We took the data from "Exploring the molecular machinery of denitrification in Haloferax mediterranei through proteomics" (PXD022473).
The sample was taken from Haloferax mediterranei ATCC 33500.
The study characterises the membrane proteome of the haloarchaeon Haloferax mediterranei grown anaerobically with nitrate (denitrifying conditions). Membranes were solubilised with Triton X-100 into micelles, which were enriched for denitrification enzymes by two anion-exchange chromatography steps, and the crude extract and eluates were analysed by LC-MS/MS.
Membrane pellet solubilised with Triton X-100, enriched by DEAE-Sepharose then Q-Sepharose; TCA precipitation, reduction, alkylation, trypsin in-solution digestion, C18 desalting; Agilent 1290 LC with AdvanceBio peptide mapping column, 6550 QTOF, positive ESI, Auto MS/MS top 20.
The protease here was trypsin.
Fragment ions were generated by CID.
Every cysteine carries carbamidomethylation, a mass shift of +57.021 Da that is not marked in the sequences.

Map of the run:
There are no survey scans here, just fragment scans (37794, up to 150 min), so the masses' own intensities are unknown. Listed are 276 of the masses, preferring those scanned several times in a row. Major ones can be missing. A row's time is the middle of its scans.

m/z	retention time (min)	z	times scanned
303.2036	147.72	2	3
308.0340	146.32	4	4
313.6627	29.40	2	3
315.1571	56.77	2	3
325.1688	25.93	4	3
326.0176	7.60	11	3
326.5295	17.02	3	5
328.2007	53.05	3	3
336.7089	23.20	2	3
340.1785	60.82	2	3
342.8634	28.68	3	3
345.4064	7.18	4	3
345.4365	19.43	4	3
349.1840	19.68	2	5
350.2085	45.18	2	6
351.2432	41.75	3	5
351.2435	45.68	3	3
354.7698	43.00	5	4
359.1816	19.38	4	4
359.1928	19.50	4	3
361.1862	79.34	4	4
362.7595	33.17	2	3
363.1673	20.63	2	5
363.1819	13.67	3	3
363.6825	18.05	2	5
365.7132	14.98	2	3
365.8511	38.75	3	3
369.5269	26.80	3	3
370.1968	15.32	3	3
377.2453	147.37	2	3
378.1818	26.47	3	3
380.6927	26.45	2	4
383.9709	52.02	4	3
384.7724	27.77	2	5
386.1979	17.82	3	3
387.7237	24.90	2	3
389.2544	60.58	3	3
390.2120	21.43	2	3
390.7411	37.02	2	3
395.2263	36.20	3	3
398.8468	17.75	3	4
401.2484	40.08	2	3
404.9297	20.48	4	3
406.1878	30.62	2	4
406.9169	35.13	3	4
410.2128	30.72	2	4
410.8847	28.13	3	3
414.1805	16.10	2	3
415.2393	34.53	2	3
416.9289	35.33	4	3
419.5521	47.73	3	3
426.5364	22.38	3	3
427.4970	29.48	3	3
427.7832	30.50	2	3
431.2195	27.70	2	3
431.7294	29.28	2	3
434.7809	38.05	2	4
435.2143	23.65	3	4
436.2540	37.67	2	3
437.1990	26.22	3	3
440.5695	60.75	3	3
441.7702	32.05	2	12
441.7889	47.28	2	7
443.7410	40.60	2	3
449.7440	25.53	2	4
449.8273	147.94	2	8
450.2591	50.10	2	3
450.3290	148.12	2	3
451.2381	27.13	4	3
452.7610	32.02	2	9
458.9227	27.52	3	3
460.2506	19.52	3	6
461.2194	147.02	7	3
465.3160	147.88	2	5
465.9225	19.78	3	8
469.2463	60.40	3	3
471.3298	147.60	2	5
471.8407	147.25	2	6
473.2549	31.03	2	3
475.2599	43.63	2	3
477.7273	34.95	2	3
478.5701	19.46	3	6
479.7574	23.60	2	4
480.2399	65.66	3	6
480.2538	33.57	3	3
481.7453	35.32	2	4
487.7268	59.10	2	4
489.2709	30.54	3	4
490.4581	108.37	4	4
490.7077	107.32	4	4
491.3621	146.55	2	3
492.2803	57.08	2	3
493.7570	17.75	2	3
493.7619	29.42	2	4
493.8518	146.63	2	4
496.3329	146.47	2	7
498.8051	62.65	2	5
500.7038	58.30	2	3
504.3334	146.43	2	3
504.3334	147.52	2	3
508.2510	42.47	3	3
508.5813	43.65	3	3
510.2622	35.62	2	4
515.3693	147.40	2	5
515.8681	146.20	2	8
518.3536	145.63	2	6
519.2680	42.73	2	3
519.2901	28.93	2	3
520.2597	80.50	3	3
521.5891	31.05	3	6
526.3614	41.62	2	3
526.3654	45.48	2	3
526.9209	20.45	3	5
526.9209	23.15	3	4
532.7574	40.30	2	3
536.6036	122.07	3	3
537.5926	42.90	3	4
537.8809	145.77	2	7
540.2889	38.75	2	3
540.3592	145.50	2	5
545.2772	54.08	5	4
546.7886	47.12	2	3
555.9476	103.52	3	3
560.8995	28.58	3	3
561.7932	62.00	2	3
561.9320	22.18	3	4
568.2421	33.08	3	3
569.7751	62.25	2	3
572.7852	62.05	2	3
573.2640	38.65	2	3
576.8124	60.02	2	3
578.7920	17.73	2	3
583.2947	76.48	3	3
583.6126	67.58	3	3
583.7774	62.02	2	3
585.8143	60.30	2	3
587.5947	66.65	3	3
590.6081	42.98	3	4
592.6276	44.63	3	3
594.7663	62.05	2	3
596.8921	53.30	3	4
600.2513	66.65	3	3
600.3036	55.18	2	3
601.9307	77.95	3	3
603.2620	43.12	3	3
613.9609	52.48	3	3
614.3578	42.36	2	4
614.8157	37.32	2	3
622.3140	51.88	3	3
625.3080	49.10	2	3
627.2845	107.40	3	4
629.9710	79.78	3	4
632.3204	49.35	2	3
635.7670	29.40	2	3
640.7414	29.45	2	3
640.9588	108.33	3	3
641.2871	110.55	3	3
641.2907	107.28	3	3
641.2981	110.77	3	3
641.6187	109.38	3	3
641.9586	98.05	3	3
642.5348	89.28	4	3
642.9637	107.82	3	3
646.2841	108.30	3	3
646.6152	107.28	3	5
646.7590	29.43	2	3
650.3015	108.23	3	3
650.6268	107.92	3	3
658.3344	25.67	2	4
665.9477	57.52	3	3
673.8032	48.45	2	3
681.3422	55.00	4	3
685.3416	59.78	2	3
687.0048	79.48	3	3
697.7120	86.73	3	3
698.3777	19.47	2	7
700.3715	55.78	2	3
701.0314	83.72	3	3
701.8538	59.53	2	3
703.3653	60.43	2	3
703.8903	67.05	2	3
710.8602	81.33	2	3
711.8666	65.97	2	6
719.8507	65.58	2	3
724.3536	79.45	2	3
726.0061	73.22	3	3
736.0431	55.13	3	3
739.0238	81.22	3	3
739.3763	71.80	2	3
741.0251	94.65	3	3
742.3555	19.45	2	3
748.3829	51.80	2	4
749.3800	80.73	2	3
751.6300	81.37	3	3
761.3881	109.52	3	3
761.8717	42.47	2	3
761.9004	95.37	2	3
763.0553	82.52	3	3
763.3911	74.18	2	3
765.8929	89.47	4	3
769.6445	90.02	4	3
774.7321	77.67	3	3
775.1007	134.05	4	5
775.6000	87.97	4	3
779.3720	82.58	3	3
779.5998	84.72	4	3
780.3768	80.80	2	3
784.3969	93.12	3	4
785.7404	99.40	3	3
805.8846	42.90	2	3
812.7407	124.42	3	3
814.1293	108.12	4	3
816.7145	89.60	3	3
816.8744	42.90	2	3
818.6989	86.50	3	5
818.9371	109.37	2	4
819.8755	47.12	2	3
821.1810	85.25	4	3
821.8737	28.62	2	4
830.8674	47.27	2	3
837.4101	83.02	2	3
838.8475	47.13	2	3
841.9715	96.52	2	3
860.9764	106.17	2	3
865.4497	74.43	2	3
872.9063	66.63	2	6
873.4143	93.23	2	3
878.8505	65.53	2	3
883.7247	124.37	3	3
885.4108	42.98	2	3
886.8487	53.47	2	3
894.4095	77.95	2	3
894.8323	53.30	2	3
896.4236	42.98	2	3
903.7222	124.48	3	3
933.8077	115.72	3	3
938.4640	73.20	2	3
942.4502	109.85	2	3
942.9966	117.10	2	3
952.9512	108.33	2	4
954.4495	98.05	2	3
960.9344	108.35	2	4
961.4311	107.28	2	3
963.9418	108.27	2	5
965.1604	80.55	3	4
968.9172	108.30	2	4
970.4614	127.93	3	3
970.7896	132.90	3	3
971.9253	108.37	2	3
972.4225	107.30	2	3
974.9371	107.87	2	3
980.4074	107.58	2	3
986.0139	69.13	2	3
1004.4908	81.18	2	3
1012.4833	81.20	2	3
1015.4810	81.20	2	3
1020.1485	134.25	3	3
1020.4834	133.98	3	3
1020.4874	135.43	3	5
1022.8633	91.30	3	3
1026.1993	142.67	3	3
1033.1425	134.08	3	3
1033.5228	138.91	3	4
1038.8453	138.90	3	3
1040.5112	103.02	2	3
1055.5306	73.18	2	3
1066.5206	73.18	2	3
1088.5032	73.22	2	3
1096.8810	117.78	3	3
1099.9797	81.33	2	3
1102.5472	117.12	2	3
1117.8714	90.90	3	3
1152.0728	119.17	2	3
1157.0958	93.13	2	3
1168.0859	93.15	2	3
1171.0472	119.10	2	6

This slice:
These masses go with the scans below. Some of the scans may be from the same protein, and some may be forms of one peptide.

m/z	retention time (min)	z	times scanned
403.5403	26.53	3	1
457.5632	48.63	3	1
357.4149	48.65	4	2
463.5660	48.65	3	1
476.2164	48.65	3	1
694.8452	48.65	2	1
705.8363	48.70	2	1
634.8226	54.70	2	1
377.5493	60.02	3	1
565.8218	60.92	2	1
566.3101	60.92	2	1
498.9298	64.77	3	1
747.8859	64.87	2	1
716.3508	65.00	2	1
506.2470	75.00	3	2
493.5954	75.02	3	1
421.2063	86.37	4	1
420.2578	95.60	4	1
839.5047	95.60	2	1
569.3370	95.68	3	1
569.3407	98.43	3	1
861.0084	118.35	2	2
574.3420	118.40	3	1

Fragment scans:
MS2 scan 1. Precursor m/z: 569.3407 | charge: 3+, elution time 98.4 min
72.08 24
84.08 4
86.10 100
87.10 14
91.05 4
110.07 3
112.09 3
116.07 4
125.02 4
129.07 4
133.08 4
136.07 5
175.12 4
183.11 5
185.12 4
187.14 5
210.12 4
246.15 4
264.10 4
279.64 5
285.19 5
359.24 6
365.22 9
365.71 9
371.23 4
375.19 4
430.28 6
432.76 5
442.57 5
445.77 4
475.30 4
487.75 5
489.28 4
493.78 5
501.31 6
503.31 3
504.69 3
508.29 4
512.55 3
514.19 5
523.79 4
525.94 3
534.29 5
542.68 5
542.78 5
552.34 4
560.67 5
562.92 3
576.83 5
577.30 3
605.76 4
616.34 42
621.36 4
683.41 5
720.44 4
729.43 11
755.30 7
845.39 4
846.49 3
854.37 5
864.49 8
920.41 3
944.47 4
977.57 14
Labelled peaks: immonium V at 72.08, immonium L/I at 86.10, immonium L/I isotope at 87.10, immonium H at 110.07, immonium R-NH3 at 112.09, y1 at 175.12, y2 at 246.15, y3 at 359.24, y7(2+) at 365.22, internal GTLV at 371.23, y4 at 430.28, y10(2+) at 493.78, y5 at 501.31, b5 at 508.29, y6 at 616.34, b6 at 621.36, b7 at 720.44, y7 at 729.43, b9-H2O at 846.49, b9 at 864.49, b10 at 977.57
Best candidate: IVHGTLVSGLIS(fo)AALAR (prob. 90%)
Protein: Enoyl-CoA hydratase (maoC, I3R9Z0)

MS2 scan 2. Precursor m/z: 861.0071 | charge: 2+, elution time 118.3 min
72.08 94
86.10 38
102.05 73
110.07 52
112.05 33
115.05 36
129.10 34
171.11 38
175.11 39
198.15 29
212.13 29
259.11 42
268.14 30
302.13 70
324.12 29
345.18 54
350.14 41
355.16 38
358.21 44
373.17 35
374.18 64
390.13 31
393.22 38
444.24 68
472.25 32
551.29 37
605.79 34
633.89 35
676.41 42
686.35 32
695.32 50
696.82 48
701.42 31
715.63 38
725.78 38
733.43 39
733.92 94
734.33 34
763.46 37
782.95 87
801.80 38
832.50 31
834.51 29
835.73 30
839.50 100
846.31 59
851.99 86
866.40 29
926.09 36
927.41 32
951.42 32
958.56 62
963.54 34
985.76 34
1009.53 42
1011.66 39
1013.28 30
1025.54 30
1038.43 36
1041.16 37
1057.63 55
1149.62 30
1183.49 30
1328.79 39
Labelled peaks: immonium V at 72.08, immonium L/I at 86.10, immonium H at 110.07, a1 at 129.10, b3 at 393.22, b5 at 551.29, y7 at 701.42, y15(2+) at 733.43, b7 at 763.46, y16(2+) at 782.95, prec-H2O(2+) at 851.99, y10 at 958.56, y11 at 1057.63, y14 at 1328.79
Best candidate: (carb)-IVHGTLVSGLISAALAR (prob. 30%) / anything else (prob. 70%)
Protein: Enoyl-CoA hydratase (maoC, I3R9Z0), if the peptide is right

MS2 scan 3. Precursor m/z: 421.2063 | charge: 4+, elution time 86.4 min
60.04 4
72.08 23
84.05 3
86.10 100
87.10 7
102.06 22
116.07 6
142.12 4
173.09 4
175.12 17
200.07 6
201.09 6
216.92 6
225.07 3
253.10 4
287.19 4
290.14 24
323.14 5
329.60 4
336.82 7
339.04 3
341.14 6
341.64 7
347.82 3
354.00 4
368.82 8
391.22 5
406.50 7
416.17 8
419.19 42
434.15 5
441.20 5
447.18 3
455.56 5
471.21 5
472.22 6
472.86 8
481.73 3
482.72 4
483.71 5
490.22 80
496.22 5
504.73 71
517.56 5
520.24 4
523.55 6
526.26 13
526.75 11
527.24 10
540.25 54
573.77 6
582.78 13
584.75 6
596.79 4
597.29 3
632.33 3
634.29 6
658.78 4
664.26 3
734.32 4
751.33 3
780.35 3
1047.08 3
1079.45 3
Labelled peaks: immonium V at 72.08, immonium E-H2O at 84.05, immonium L/I at 86.10, immonium E at 102.06, internal TA at 173.09, y1 at 175.12, y3-H2O(2+) at 201.09, y2 at 290.14, y3 at 419.19, y4-H2O at 472.22, y4 at 490.22, y11(2+) at 634.29, y13(2+) at 734.32, b7 at 780.35
Best candidate: LTAEVEVVEALAEDR with a calcium ion in place of two protons (+37.947 Da); the site is not settled (prob. 90%)
Protein: Enoyl-CoA hydratase (maoC, I3R9Z0)

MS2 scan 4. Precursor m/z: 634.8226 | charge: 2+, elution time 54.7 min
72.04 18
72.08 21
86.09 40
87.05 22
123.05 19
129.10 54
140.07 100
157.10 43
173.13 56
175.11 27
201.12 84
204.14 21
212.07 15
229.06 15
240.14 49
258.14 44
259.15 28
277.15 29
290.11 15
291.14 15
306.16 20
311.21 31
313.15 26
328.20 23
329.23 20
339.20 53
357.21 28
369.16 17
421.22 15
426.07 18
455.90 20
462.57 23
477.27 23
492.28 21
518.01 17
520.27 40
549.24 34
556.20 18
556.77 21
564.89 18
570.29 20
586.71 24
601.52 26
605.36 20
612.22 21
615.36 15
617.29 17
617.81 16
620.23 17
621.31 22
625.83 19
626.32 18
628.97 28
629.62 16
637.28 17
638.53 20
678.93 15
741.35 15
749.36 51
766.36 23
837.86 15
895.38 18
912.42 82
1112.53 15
Labelled peaks: immonium V at 72.08, immonium L/I at 86.09, a2 at 129.10, b2 at 157.10, y1 at 175.11, b3-H2O at 240.14, b3 at 258.14, y2 at 306.16, b4-H2O at 339.20, b4 at 357.21, internal TVYL at 477.27, a5 at 492.28, b5 at 520.27, y4 at 549.24, y9(2+) at 556.77, y6 at 749.36, y7-NH3 at 895.38, y7 at 912.42, y9 at 1112.53
Best candidate: GVTVYLSQDMR (prob. 99%)
Protein: Enoyl-CoA hydratase (maoC, I3R9Z0)

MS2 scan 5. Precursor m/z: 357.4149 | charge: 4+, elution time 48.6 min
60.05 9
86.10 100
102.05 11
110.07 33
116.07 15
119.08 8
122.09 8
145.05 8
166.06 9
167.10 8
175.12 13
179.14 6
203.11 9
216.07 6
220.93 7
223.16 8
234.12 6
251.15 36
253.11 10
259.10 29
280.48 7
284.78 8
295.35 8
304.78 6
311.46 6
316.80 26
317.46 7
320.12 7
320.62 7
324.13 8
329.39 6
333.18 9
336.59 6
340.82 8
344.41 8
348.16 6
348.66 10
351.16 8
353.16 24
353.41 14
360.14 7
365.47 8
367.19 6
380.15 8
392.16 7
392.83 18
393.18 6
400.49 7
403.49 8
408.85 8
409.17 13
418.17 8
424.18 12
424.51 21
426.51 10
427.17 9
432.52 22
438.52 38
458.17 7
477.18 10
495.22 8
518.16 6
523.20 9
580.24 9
Labelled peaks: -
Best candidate: no reliable match

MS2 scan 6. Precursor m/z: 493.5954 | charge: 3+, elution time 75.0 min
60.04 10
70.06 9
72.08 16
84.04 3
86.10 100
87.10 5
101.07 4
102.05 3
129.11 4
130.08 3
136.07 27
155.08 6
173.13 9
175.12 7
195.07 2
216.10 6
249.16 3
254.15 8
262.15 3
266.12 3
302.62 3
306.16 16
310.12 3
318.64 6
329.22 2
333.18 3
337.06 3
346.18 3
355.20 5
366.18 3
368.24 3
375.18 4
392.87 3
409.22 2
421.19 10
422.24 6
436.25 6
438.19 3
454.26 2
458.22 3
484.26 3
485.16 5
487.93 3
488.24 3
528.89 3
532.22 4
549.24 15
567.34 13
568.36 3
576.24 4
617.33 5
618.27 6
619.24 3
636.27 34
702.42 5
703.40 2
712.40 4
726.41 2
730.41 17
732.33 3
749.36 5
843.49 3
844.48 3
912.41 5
Compared with scan 4, this peptide measures about 210.13 Da heavier. Shared peaks include that scan's y1, y2, y4, y6 and y7. Shifted by that mass: scan 4's b4 to 567.34 (b6 here), b5 to 730.41 (b7 here).
Labelled peaks: immonium S at 60.04, immonium P at 70.06, immonium V at 72.08, immonium Q-NH3 at 84.04, immonium L/I at 86.10, immonium L/I isotope at 87.10, immonium Q at 101.07, immonium Y at 136.07, internal PG at 155.08, y1 at 175.12, internal SQ at 216.10, internal PGV at 254.15, y4-H2O(2+) at 266.12, y2 at 306.16, y5-NH3(2+) at 310.12, y5(2+) at 318.64, internal PGVT at 355.20, y6-H2O(2+) at 366.18, y6(2+) at 375.18, y3 at 421.19, internal PGVTV at 454.26, prec-NH3(3+) at 487.93, y4-NH3 at 532.22, y4 at 549.24, b6 at 567.34, internal PGVTVY at 617.33, y5-H2O at 618.27, y5-NH3 at 619.24, y5 at 636.27, a7 at 702.42, b7-H2O at 712.40, b7 at 730.41, y6-NH3 at 732.33, y6 at 749.36, b8 at 843.49, y7 at 912.41
Best candidate: LPGVTVYLSQDMR (prob. 99%)
Protein: Enoyl-CoA hydratase (maoC, I3R9Z0)

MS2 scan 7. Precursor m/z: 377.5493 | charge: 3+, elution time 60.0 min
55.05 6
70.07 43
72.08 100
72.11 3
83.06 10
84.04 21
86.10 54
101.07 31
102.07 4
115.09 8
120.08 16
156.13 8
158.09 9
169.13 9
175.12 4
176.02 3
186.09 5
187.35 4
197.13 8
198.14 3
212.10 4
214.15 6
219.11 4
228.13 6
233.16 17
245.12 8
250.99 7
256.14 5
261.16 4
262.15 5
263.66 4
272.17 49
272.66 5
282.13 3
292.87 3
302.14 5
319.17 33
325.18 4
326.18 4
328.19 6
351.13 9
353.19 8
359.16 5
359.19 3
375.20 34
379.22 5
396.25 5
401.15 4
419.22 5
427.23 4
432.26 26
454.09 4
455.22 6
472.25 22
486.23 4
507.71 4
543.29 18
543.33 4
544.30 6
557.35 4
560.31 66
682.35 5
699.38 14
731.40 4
Labelled peaks: immonium P at 70.07, immonium V at 72.08, immonium Q-NH3 at 84.04, immonium L/I at 86.10, immonium Q at 101.07, immonium F at 120.08, y1-NH3 at 158.09, y1 at 175.12, internal PV at 197.13, internal NP at 212.10, internal LN at 228.13, a2 at 233.16, y2-NH3 at 245.12, b2 at 261.16, y2 at 262.15, y3-NH3 at 302.14, y3 at 319.17, b3 at 375.20, y8-NH3(2+) at 427.23, y4 at 432.26, b4-NH3 at 455.22, b4 at 472.25, y5-NH3 at 543.29, y5 at 560.31, b6-NH3 at 682.35, b6 at 699.38
Best candidate: FLNPVQIGSR (prob. 99%)
Protein: Enoyl-CoA hydratase (maoC, I3R9Z0)

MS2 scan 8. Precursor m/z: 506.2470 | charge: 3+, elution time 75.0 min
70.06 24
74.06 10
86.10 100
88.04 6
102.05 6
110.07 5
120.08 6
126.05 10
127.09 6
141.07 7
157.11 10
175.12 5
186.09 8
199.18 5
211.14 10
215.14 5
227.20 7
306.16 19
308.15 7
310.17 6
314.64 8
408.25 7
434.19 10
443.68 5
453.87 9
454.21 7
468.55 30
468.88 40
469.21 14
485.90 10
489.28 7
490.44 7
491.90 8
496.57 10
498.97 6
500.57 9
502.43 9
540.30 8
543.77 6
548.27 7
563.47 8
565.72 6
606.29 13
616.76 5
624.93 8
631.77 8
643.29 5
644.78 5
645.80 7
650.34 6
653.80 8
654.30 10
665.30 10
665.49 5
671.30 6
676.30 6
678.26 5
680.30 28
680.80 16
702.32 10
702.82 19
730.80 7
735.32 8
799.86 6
Labelled peaks: -
Best candidate: unknown

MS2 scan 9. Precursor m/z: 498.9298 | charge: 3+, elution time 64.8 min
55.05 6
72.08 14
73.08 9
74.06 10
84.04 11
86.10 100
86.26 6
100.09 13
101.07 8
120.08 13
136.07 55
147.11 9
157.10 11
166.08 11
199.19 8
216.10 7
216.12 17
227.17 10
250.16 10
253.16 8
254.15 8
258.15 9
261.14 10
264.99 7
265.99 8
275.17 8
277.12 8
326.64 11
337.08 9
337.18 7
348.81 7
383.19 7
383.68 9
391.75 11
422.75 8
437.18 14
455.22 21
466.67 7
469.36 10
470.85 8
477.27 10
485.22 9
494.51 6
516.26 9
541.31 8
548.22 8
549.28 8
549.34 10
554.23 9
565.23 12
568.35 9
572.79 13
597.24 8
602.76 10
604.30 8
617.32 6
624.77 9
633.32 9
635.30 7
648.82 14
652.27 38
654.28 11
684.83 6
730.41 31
Compared with scan 6, the neutral mass is about 16.00 Da heavier. The peaks in common include that scan's b7. Moved by the same mass, divided by the ion's charge: that scan's y3 to 437.18, y4 to 565.23, y5 to 652.27, y5(2+) to 326.64, y6(2+) to 383.19.
Labelled peaks: immonium V at 72.08, immonium L/I at 86.10, immonium Q at 101.07, immonium Y at 136.07, internal PGV at 254.15, y5(2+) at 326.64, y6(2+) at 383.19, y3 at 437.18, internal TVYL at 477.27, y4-NH3 at 548.22, b6-H2O at 549.34, y4 at 565.23, internal PGVTVY at 617.32, y5 at 652.27, b7 at 730.41
Best candidate: LPGVTVYLSQDM(ox)R (prob. 90%)
Protein: Enoyl-CoA hydratase (maoC, I3R9Z0)

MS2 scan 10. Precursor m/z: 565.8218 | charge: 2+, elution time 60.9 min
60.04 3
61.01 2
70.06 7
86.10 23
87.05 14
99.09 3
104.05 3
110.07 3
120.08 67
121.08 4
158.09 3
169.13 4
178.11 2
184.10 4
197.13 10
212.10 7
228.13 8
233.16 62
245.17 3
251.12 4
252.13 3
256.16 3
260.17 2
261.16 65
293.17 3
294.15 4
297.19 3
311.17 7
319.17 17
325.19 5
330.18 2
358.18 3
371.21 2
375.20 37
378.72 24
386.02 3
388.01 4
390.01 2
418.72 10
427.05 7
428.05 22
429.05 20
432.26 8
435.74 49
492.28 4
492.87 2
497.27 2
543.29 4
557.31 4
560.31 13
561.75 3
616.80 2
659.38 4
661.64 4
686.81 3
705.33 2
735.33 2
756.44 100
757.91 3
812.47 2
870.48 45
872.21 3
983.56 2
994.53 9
Same neutral mass as scan 7, at another charge. Recurring here: scan 7's b2, b3, y3, y4 and y5.
Labelled peaks: immonium S at 60.04, immonium P at 70.06, immonium L/I at 86.10, immonium N at 87.05, immonium F at 120.08, immonium F isotope at 121.08, y1-NH3 at 158.09, internal PV-CO at 169.13, internal PV at 197.13, internal NP at 212.10, internal LN at 228.13, a2 at 233.16, b2 at 261.16, internal NPV at 311.17, y3 at 319.17, internal LNP at 325.19, b3-NH3 at 358.18, b3 at 375.20, y7(2+) at 378.72, y4 at 432.26, y8(2+) at 435.74, y9(2+) at 492.28, y5-NH3 at 543.29, prec-NH3(2+) at 557.31, y5 at 560.31, y6 at 659.38, y7 at 756.44, b7 at 812.47, y8 at 870.48, y9 at 983.56
Best candidate: FLNPVQIGSR (prob. 99%)
Protein: Enoyl-CoA hydratase (maoC, I3R9Z0)

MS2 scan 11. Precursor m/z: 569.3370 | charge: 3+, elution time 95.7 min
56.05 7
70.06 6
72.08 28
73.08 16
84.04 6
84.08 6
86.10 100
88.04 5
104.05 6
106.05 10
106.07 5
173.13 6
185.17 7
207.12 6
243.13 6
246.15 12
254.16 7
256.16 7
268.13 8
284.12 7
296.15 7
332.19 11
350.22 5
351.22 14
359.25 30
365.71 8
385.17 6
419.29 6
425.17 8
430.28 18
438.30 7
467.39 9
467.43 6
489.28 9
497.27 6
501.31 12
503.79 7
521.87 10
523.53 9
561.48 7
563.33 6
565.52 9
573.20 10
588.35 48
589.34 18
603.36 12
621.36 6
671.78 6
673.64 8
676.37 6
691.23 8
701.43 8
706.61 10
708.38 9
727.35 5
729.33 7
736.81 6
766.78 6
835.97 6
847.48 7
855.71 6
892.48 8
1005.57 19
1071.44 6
The same precursor as scan 1, but 3 min earlier. A modification may sit on another residue here, which would move the fragments between the two sites. Shared peaks include scan 1's b6, y2, y3, y4 and y5.
Labelled peaks: immonium V at 72.08, immonium L/I at 86.10, a2 at 185.17, y2 at 246.15, internal AAL at 256.16, b3 at 350.22, y7(2+) at 351.22, y3 at 359.25, y4 at 430.28, y5 at 501.31, prec-H2O(3+) at 563.33, y6 at 588.35, b12(2+) at 603.36, b6 at 621.36, y7 at 701.43, b9 at 892.48, b10 at 1005.57
Best candidate: IVHGTLVS(fo)GLISAALAR (prob. 85%) / anything else (prob. 15%)
Protein: Enoyl-CoA hydratase (maoC, I3R9Z0)

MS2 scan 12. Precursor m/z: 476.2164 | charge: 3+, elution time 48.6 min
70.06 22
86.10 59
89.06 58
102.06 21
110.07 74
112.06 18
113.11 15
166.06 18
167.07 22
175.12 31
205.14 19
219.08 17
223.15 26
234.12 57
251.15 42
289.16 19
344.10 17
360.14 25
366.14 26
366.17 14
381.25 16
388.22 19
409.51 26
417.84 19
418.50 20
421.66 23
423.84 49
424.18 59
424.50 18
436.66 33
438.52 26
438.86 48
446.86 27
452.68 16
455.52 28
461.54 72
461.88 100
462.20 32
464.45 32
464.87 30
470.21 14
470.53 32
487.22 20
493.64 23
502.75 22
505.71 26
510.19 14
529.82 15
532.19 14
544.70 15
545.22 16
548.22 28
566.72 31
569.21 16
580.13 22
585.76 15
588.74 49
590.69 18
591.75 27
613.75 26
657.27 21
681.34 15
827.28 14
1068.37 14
Labelled peaks: -
Best candidate: unidentified

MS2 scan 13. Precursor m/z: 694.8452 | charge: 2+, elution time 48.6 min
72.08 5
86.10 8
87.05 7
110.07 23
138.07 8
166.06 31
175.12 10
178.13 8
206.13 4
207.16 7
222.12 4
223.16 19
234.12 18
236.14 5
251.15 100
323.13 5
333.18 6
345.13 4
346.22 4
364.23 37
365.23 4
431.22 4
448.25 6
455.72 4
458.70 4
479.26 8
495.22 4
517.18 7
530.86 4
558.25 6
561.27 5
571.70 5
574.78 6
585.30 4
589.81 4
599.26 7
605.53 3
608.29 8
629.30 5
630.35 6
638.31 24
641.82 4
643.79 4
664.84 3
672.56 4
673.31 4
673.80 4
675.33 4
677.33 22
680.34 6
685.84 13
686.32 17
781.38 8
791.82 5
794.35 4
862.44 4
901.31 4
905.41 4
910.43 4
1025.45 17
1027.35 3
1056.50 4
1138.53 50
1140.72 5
Labelled peaks: immonium L/I at 86.10, immonium H at 110.07, y1 at 175.12, a2 at 223.16, b2 at 251.15, y3 at 333.18, b3-H2O at 346.22, b3 at 364.23, y8(2+) at 455.72, b4 at 479.26, internal HLDE at 495.22, y10-NH3(2+) at 561.27, b5 at 608.29, y11-H2O(2+) at 629.30, y11(2+) at 638.31, y6 at 680.34, prec-H2O(2+) at 685.84, prec-NH3(2+) at 686.32, y7 at 781.38, y8 at 910.43, y9 at 1025.45, b9 at 1056.50, y10 at 1138.53
Best candidate: LHLDETFAEGTR (prob. 99%)
Protein: Enoyl-CoA hydratase (maoC, I3R9Z0)

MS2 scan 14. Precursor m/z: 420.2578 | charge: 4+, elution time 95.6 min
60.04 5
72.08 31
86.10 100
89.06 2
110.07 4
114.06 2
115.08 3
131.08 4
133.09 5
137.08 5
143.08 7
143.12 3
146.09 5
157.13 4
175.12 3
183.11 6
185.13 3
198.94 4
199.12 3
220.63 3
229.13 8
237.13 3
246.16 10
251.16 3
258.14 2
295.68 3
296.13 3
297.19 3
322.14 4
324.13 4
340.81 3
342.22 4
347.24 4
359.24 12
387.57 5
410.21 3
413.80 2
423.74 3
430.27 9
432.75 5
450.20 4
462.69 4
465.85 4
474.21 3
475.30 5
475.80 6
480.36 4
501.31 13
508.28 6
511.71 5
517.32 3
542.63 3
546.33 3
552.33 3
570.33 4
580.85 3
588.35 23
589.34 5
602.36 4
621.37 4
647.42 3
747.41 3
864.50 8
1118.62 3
Against scan 11, the neutral mass is about 27.99 Da lighter. The peaks in common include scan 11's b6, y2, y3, y4, y5 and y6. Shifted by that mass: scan 11's b9 to 864.50.
Labelled peaks: immonium S at 60.04, immonium V at 72.08, immonium L/I at 86.10, immonium H at 110.07, internal AL-CO at 157.13, y1 at 175.12, internal AL at 185.13, y2-NH3 at 229.13, y2 at 246.16, y5(2+) at 251.16, y3-NH3 at 342.22, y3 at 359.24, b9-H2O(2+) at 423.74, y4 at 430.27, b9(2+) at 432.75, y5 at 501.31, b5 at 508.28, y6-H2O at 570.33, y6 at 588.35, b12(2+) at 589.34, b6 at 621.37, b9 at 864.50
Best candidate: IVHGTLVSGLISAALAR (prob. 99%)
Protein: Enoyl-CoA hydratase (maoC, I3R9Z0)

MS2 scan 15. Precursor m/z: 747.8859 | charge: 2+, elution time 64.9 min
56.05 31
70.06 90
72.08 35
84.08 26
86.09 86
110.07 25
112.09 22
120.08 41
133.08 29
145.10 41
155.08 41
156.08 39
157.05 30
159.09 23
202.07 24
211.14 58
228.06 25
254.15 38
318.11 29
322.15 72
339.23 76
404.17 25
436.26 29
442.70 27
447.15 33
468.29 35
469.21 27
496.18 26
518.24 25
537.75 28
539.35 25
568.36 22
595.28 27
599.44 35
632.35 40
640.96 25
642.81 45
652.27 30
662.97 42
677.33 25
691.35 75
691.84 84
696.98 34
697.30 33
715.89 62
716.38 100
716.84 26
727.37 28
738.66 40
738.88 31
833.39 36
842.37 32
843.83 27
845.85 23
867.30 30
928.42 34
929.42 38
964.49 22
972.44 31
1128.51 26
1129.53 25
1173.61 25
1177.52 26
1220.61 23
Labelled peaks: immonium P at 70.06, immonium V at 72.08, immonium L/I at 86.09, b2 at 211.14, internal PGV at 254.15, y2 at 322.15, b5 at 468.29, y11(2+) at 642.81, y5 at 652.27, y12(2+) at 691.35, y12(2+) isotope at 691.84, prec-H2O(2+) at 738.88, y7 at 928.42, y9 at 1128.51, b11 at 1173.61
Best candidate: LPGVTVYLSQDM(ox)R (prob. 99%)
Protein: Enoyl-CoA hydratase (maoC, I3R9Z0)

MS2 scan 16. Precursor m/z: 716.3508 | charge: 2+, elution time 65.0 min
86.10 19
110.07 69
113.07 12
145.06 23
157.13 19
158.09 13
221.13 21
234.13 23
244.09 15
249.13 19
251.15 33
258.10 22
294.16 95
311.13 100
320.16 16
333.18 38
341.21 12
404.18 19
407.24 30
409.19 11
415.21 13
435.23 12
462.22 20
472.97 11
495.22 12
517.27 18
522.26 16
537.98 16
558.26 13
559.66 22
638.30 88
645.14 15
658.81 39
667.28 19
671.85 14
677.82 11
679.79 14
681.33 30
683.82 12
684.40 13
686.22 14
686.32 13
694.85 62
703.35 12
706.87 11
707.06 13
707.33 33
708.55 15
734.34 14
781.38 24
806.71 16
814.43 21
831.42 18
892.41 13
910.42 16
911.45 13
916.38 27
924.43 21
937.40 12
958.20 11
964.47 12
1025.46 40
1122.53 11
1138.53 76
Against scan 13, this peptide measures about 43.01 Da heavier. Recurring here: that scan's y3, y7, y8, y9, y10 and y11(2+). Shifted by that mass: scan 13's b2 to 294.16, b3 to 407.24, b4 to 522.26.
Labelled peaks: immonium L/I at 86.10, immonium H at 110.07, b2 at 294.16, internal TFA at 320.16, y3 at 333.18, b3 at 407.24, y4 at 462.22, internal HLDE at 495.22, b4 at 522.26, y11(2+) at 638.30, prec-H2O(2+) at 707.33, b6-H2O at 734.34, y7 at 781.38, y8-H2O at 892.41, y8 at 910.42, y9 at 1025.46, y10 at 1138.53
Best candidate: (carb)-LHLDETFAEGTR (prob. 85%) / anything else (prob. 15%)
Protein: Enoyl-CoA hydratase (maoC, I3R9Z0)

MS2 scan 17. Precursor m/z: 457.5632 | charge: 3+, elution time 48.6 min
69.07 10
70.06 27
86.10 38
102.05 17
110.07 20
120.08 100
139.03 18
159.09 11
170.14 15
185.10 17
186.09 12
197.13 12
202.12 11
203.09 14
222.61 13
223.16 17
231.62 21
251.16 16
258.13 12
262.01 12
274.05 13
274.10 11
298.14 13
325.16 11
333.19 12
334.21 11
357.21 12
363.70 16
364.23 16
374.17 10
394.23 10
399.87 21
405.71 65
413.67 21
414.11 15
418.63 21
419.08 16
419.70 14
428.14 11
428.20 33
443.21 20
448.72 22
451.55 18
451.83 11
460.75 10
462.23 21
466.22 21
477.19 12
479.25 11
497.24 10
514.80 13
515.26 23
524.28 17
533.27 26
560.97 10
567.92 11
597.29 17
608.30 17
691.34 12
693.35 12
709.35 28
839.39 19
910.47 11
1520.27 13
Labelled peaks: immonium L/I at 86.10, immonium E at 102.05, immonium H at 110.07, immonium F at 120.08, y4(2+) at 222.61, a2 at 223.16, b2 at 251.16, y5(2+) at 258.13, y3 at 333.19, b3 at 364.23, b7-H2O(2+) at 419.70, prec-H2O(3+) at 451.55, b4 at 479.25, y5-H2O at 497.24, y5 at 515.26, b5 at 608.30, b6-H2O at 691.34, b6 at 709.35
Best candidate: LHLDETFAE(-h2o)GTR (prob. 30%) / LHLDET(-h2o)FAEGTR (prob. 20%) / LHLDETFAEGT(-h2o)R (prob. 5%) / anything else (prob. 45%)
Protein: Enoyl-CoA hydratase (maoC, I3R9Z0), if the peptide is right

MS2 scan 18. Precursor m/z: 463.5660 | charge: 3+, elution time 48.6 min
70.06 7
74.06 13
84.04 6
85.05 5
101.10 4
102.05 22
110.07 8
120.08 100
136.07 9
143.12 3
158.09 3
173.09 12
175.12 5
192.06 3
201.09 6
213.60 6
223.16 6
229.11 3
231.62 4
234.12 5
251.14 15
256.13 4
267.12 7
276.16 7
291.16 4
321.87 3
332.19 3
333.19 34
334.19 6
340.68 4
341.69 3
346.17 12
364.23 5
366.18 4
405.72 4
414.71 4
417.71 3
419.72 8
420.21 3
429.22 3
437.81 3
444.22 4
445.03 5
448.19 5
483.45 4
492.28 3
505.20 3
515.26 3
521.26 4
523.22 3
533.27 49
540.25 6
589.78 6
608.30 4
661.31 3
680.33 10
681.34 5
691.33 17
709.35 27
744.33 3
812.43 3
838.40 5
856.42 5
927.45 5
The same neutral mass as scan 13, in a different charge state and at about the same time. Shared peaks include that scan's b3, b5, y1, y3 and y6.
Labelled peaks: immonium T at 74.06, immonium E at 102.05, immonium H at 110.07, immonium F at 120.08, y1-NH3 at 158.09, internal AE-CO at 173.09, y1 at 175.12, internal AE at 201.09, a2 at 223.16, y4(2+) at 231.62, y2 at 276.16, y3 at 333.19, y6(2+) at 340.68, b6-H2O(2+) at 346.17, b3 at 364.23, internal HLD at 366.18, b7-H2O(2+) at 419.72, y4-H2O at 444.22, y5-H2O at 515.26, y5 at 533.27, b5 at 608.30, y6 at 680.33, b6-H2O at 691.33, b6 at 709.35, b7-H2O at 838.40, b7 at 856.42, b8 at 927.45
Best candidate: LHLDETFAEGTR (prob. 99%)
Protein: Enoyl-CoA hydratase (maoC, I3R9Z0)

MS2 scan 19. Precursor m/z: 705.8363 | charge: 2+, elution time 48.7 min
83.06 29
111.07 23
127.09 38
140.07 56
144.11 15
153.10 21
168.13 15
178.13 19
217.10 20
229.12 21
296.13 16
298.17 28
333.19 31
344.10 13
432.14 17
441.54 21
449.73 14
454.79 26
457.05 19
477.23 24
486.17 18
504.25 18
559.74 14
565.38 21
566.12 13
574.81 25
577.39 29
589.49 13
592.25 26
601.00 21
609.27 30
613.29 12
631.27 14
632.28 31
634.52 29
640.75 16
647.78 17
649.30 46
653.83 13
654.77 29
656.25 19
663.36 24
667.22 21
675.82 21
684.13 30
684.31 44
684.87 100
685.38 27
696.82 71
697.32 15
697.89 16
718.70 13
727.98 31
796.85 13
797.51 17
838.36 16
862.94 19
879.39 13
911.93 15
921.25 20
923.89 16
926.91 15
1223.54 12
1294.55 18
Labelled peaks: -
Best candidate: unassigned

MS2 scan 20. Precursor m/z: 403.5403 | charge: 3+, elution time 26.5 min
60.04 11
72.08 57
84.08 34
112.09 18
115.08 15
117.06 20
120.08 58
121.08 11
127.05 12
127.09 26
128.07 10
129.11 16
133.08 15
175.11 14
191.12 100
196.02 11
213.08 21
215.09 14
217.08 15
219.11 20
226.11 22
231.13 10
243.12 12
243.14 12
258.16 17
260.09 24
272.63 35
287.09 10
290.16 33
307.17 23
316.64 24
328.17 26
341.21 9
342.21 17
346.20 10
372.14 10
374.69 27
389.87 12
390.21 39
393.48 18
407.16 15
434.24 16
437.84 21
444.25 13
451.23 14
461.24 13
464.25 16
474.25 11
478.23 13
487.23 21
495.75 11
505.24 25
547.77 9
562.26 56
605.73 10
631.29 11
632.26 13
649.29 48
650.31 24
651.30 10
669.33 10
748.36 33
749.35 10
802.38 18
Labelled peaks: immonium V at 72.08, immonium R-NH3 at 112.09, immonium F at 120.08, immonium R at 129.11, a2 at 191.12, internal DT at 217.08, b2 at 219.11, b4(2+) at 231.13, internal AK(carb) at 243.14, y5-H2O(2+) at 272.63, y6-NH3(2+) at 316.64, internal AK(carb)V at 342.21, y7(2+) at 374.69, y3 at 390.21, y8-H2O(2+) at 451.23, b4 at 461.24, y4-H2O at 487.23, y9(2+) at 495.75, y4 at 505.24, y5 at 562.26, y6-H2O at 631.29, y6-NH3 at 632.26, y6 at 649.29, y7 at 748.36, b8-NH3 at 802.38
Best candidate: AFAK(carb)VSGDTNR (prob. 85%) / anything else (prob. 15%)
Protein: Enoyl-CoA hydratase (maoC, I3R9Z0)

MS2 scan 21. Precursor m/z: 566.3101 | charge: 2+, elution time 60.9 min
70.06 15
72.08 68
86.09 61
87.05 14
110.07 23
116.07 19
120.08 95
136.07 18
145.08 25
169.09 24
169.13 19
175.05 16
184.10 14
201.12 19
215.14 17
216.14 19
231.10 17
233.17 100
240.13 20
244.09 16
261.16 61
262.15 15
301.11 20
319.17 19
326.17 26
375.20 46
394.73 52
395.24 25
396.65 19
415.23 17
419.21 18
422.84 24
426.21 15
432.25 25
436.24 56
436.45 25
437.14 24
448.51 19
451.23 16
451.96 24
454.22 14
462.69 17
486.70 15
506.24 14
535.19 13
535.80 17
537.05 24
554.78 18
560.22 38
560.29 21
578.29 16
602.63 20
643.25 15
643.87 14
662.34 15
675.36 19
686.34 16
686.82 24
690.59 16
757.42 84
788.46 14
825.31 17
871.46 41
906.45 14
Relative to scan 10, this peptide measures about 0.98 Da heavier. Recurring here: scan 10's b2, b3, y3 and y4. Moved by the same mass, divided by the ion's charge: that scan's y7 to 757.42, y8 to 871.46, y8(2+) to 436.24.
Labelled peaks: immonium P at 70.06, immonium V at 72.08, immonium L/I at 86.09, immonium F at 120.08, a2 at 233.17, b2 at 261.16, y2 at 262.15, y3 at 319.17, internal PVQ(deam) at 326.17, b3 at 375.20, y4-NH3 at 415.23, y4 at 432.25, y8(2+) at 436.24, y7 at 757.42, y8 at 871.46
Best candidate: FLNPVQ(deam)IGSR (prob. 90%)
Protein: Enoyl-CoA hydratase (maoC, I3R9Z0)

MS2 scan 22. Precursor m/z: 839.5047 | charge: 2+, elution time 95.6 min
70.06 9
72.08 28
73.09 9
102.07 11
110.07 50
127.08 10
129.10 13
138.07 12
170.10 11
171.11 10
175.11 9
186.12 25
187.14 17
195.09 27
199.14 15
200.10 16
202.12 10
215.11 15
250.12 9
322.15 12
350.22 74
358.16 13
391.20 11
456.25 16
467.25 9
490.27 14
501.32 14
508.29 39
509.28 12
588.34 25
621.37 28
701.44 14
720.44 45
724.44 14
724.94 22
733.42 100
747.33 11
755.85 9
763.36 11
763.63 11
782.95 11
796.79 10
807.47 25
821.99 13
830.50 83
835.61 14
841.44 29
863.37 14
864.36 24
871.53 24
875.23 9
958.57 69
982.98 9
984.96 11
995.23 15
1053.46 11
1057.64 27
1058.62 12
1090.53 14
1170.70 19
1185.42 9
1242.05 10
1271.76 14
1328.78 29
The same neutral mass as scan 14, at another charge and at about the same time. The peaks in common include that scan's b5, b6, y5 and y6.
Labelled peaks: immonium V at 72.08, immonium H at 110.07, internal HG at 195.09, b3 at 350.22, b5-H2O at 490.27, y5 at 501.32, b5 at 508.29, y6 at 588.34, b6 at 621.37, y7 at 701.44, b7 at 720.44, y15(2+) at 733.42, y16(2+) at 782.95, b8 at 807.47, prec-H2O(2+) at 830.50, y9 at 871.53, y10 at 958.57, y11 at 1057.64, y13 at 1271.76, y14 at 1328.78
Best candidate: IVHGTLVSGLISAALAR (prob. 99%)
Protein: Enoyl-CoA hydratase (maoC, I3R9Z0)

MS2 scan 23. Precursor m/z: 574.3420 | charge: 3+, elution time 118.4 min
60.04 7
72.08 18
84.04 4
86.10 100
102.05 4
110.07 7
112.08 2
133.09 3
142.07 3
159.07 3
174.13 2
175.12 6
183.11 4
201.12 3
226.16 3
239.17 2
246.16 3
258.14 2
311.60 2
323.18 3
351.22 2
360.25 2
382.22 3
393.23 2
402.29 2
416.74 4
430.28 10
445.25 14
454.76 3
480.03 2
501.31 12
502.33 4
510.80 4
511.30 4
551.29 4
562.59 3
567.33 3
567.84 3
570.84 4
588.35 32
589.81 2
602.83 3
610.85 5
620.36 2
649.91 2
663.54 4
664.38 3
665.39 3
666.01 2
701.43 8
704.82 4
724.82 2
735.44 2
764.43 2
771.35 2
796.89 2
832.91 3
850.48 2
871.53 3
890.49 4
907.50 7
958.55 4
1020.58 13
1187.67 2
Compared with scan 14, the neutral mass is about 43.00 Da heavier. Recurring here: scan 14's y1, y2, y4, y5 and y6. Moved by the same mass, divided by the ion's charge: scan 14's b5 to 551.29, b6 to 664.38, b9 to 907.50, b12(2+) to 610.85.
Labelled peaks: immonium V at 72.08, immonium L/I at 86.10, immonium H at 110.07, y1 at 175.12, internal IS at 201.12, y2 at 246.16, internal SGL at 258.14, y7(2+) at 351.22, b3 at 393.23, b8-H2O(2+) at 416.74, y4 at 430.28, b9-H2O(2+) at 445.25, y5 at 501.31, b10(2+) at 510.80, b10(2+) isotope at 511.30, b5 at 551.29, b11(2+) at 567.33, b11(2+) isotope at 567.84, y6 at 588.35, b12(2+) at 610.85, b6 at 664.38, y7 at 701.43, b8 at 850.48, y9 at 871.53, b9 at 907.50, y10 at 958.55, b10 at 1020.58
Best candidate: (carb)-IVHGTLVSGLISAALAR (prob. 80%) / anything else (prob. 20%)
Protein: Enoyl-CoA hydratase (maoC, I3R9Z0), if the peptide is right

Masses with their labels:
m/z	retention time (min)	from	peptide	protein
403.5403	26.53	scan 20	AFAK(carb)VSGDTNR	maoC
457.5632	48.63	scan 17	LHLDETFAE(-h2o)GTR (only a guess)	maoC, if the peptide is right
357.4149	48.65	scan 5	unknown	-
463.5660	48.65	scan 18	LHLDETFAEGTR	maoC
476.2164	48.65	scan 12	unknown	-
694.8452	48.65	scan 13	LHLDETFAEGTR	maoC
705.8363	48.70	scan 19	unknown	-
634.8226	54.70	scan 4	GVTVYLSQDMR	maoC
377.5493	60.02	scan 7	FLNPVQIGSR	maoC
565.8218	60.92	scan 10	FLNPVQIGSR	maoC
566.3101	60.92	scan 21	FLNPVQ(deam)IGSR	maoC
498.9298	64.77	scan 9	LPGVTVYLSQDM(ox)R	maoC
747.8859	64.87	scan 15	LPGVTVYLSQDM(ox)R	maoC
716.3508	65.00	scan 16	(carb)-LHLDETFAEGTR	maoC
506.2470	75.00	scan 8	unknown	-
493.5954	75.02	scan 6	LPGVTVYLSQDMR	maoC
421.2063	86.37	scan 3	LTAEVEVVEALAEDR and a calcium ion in place of two protons (+37.947 Da), position not fixed by the fragments	maoC
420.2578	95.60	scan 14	IVHGTLVSGLISAALAR	maoC
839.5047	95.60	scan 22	IVHGTLVSGLISAALAR	maoC
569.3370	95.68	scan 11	IVHGTLVS(fo)GLISAALAR	maoC
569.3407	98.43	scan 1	IVHGTLVSGLIS(fo)AALAR	maoC
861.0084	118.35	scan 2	(carb)-IVHGTLVSGLISAALAR (only a guess)	maoC, if the peptide is right
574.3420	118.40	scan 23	(carb)-IVHGTLVSGLISAALAR (uncertain)	maoC, if the peptide is right

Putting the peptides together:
- Scans 1, 3, 4, 6, 7, 9, 10, 11, 13, 14, 15, 16, 18, 20, 21 and 22: 7 peptides of Enoyl-CoA hydratase (maoC, I3R9Z0). These scans cover residues 106-128 and 133-187 of its 219 residues. Scans 2, 17 and 23 may belong here too.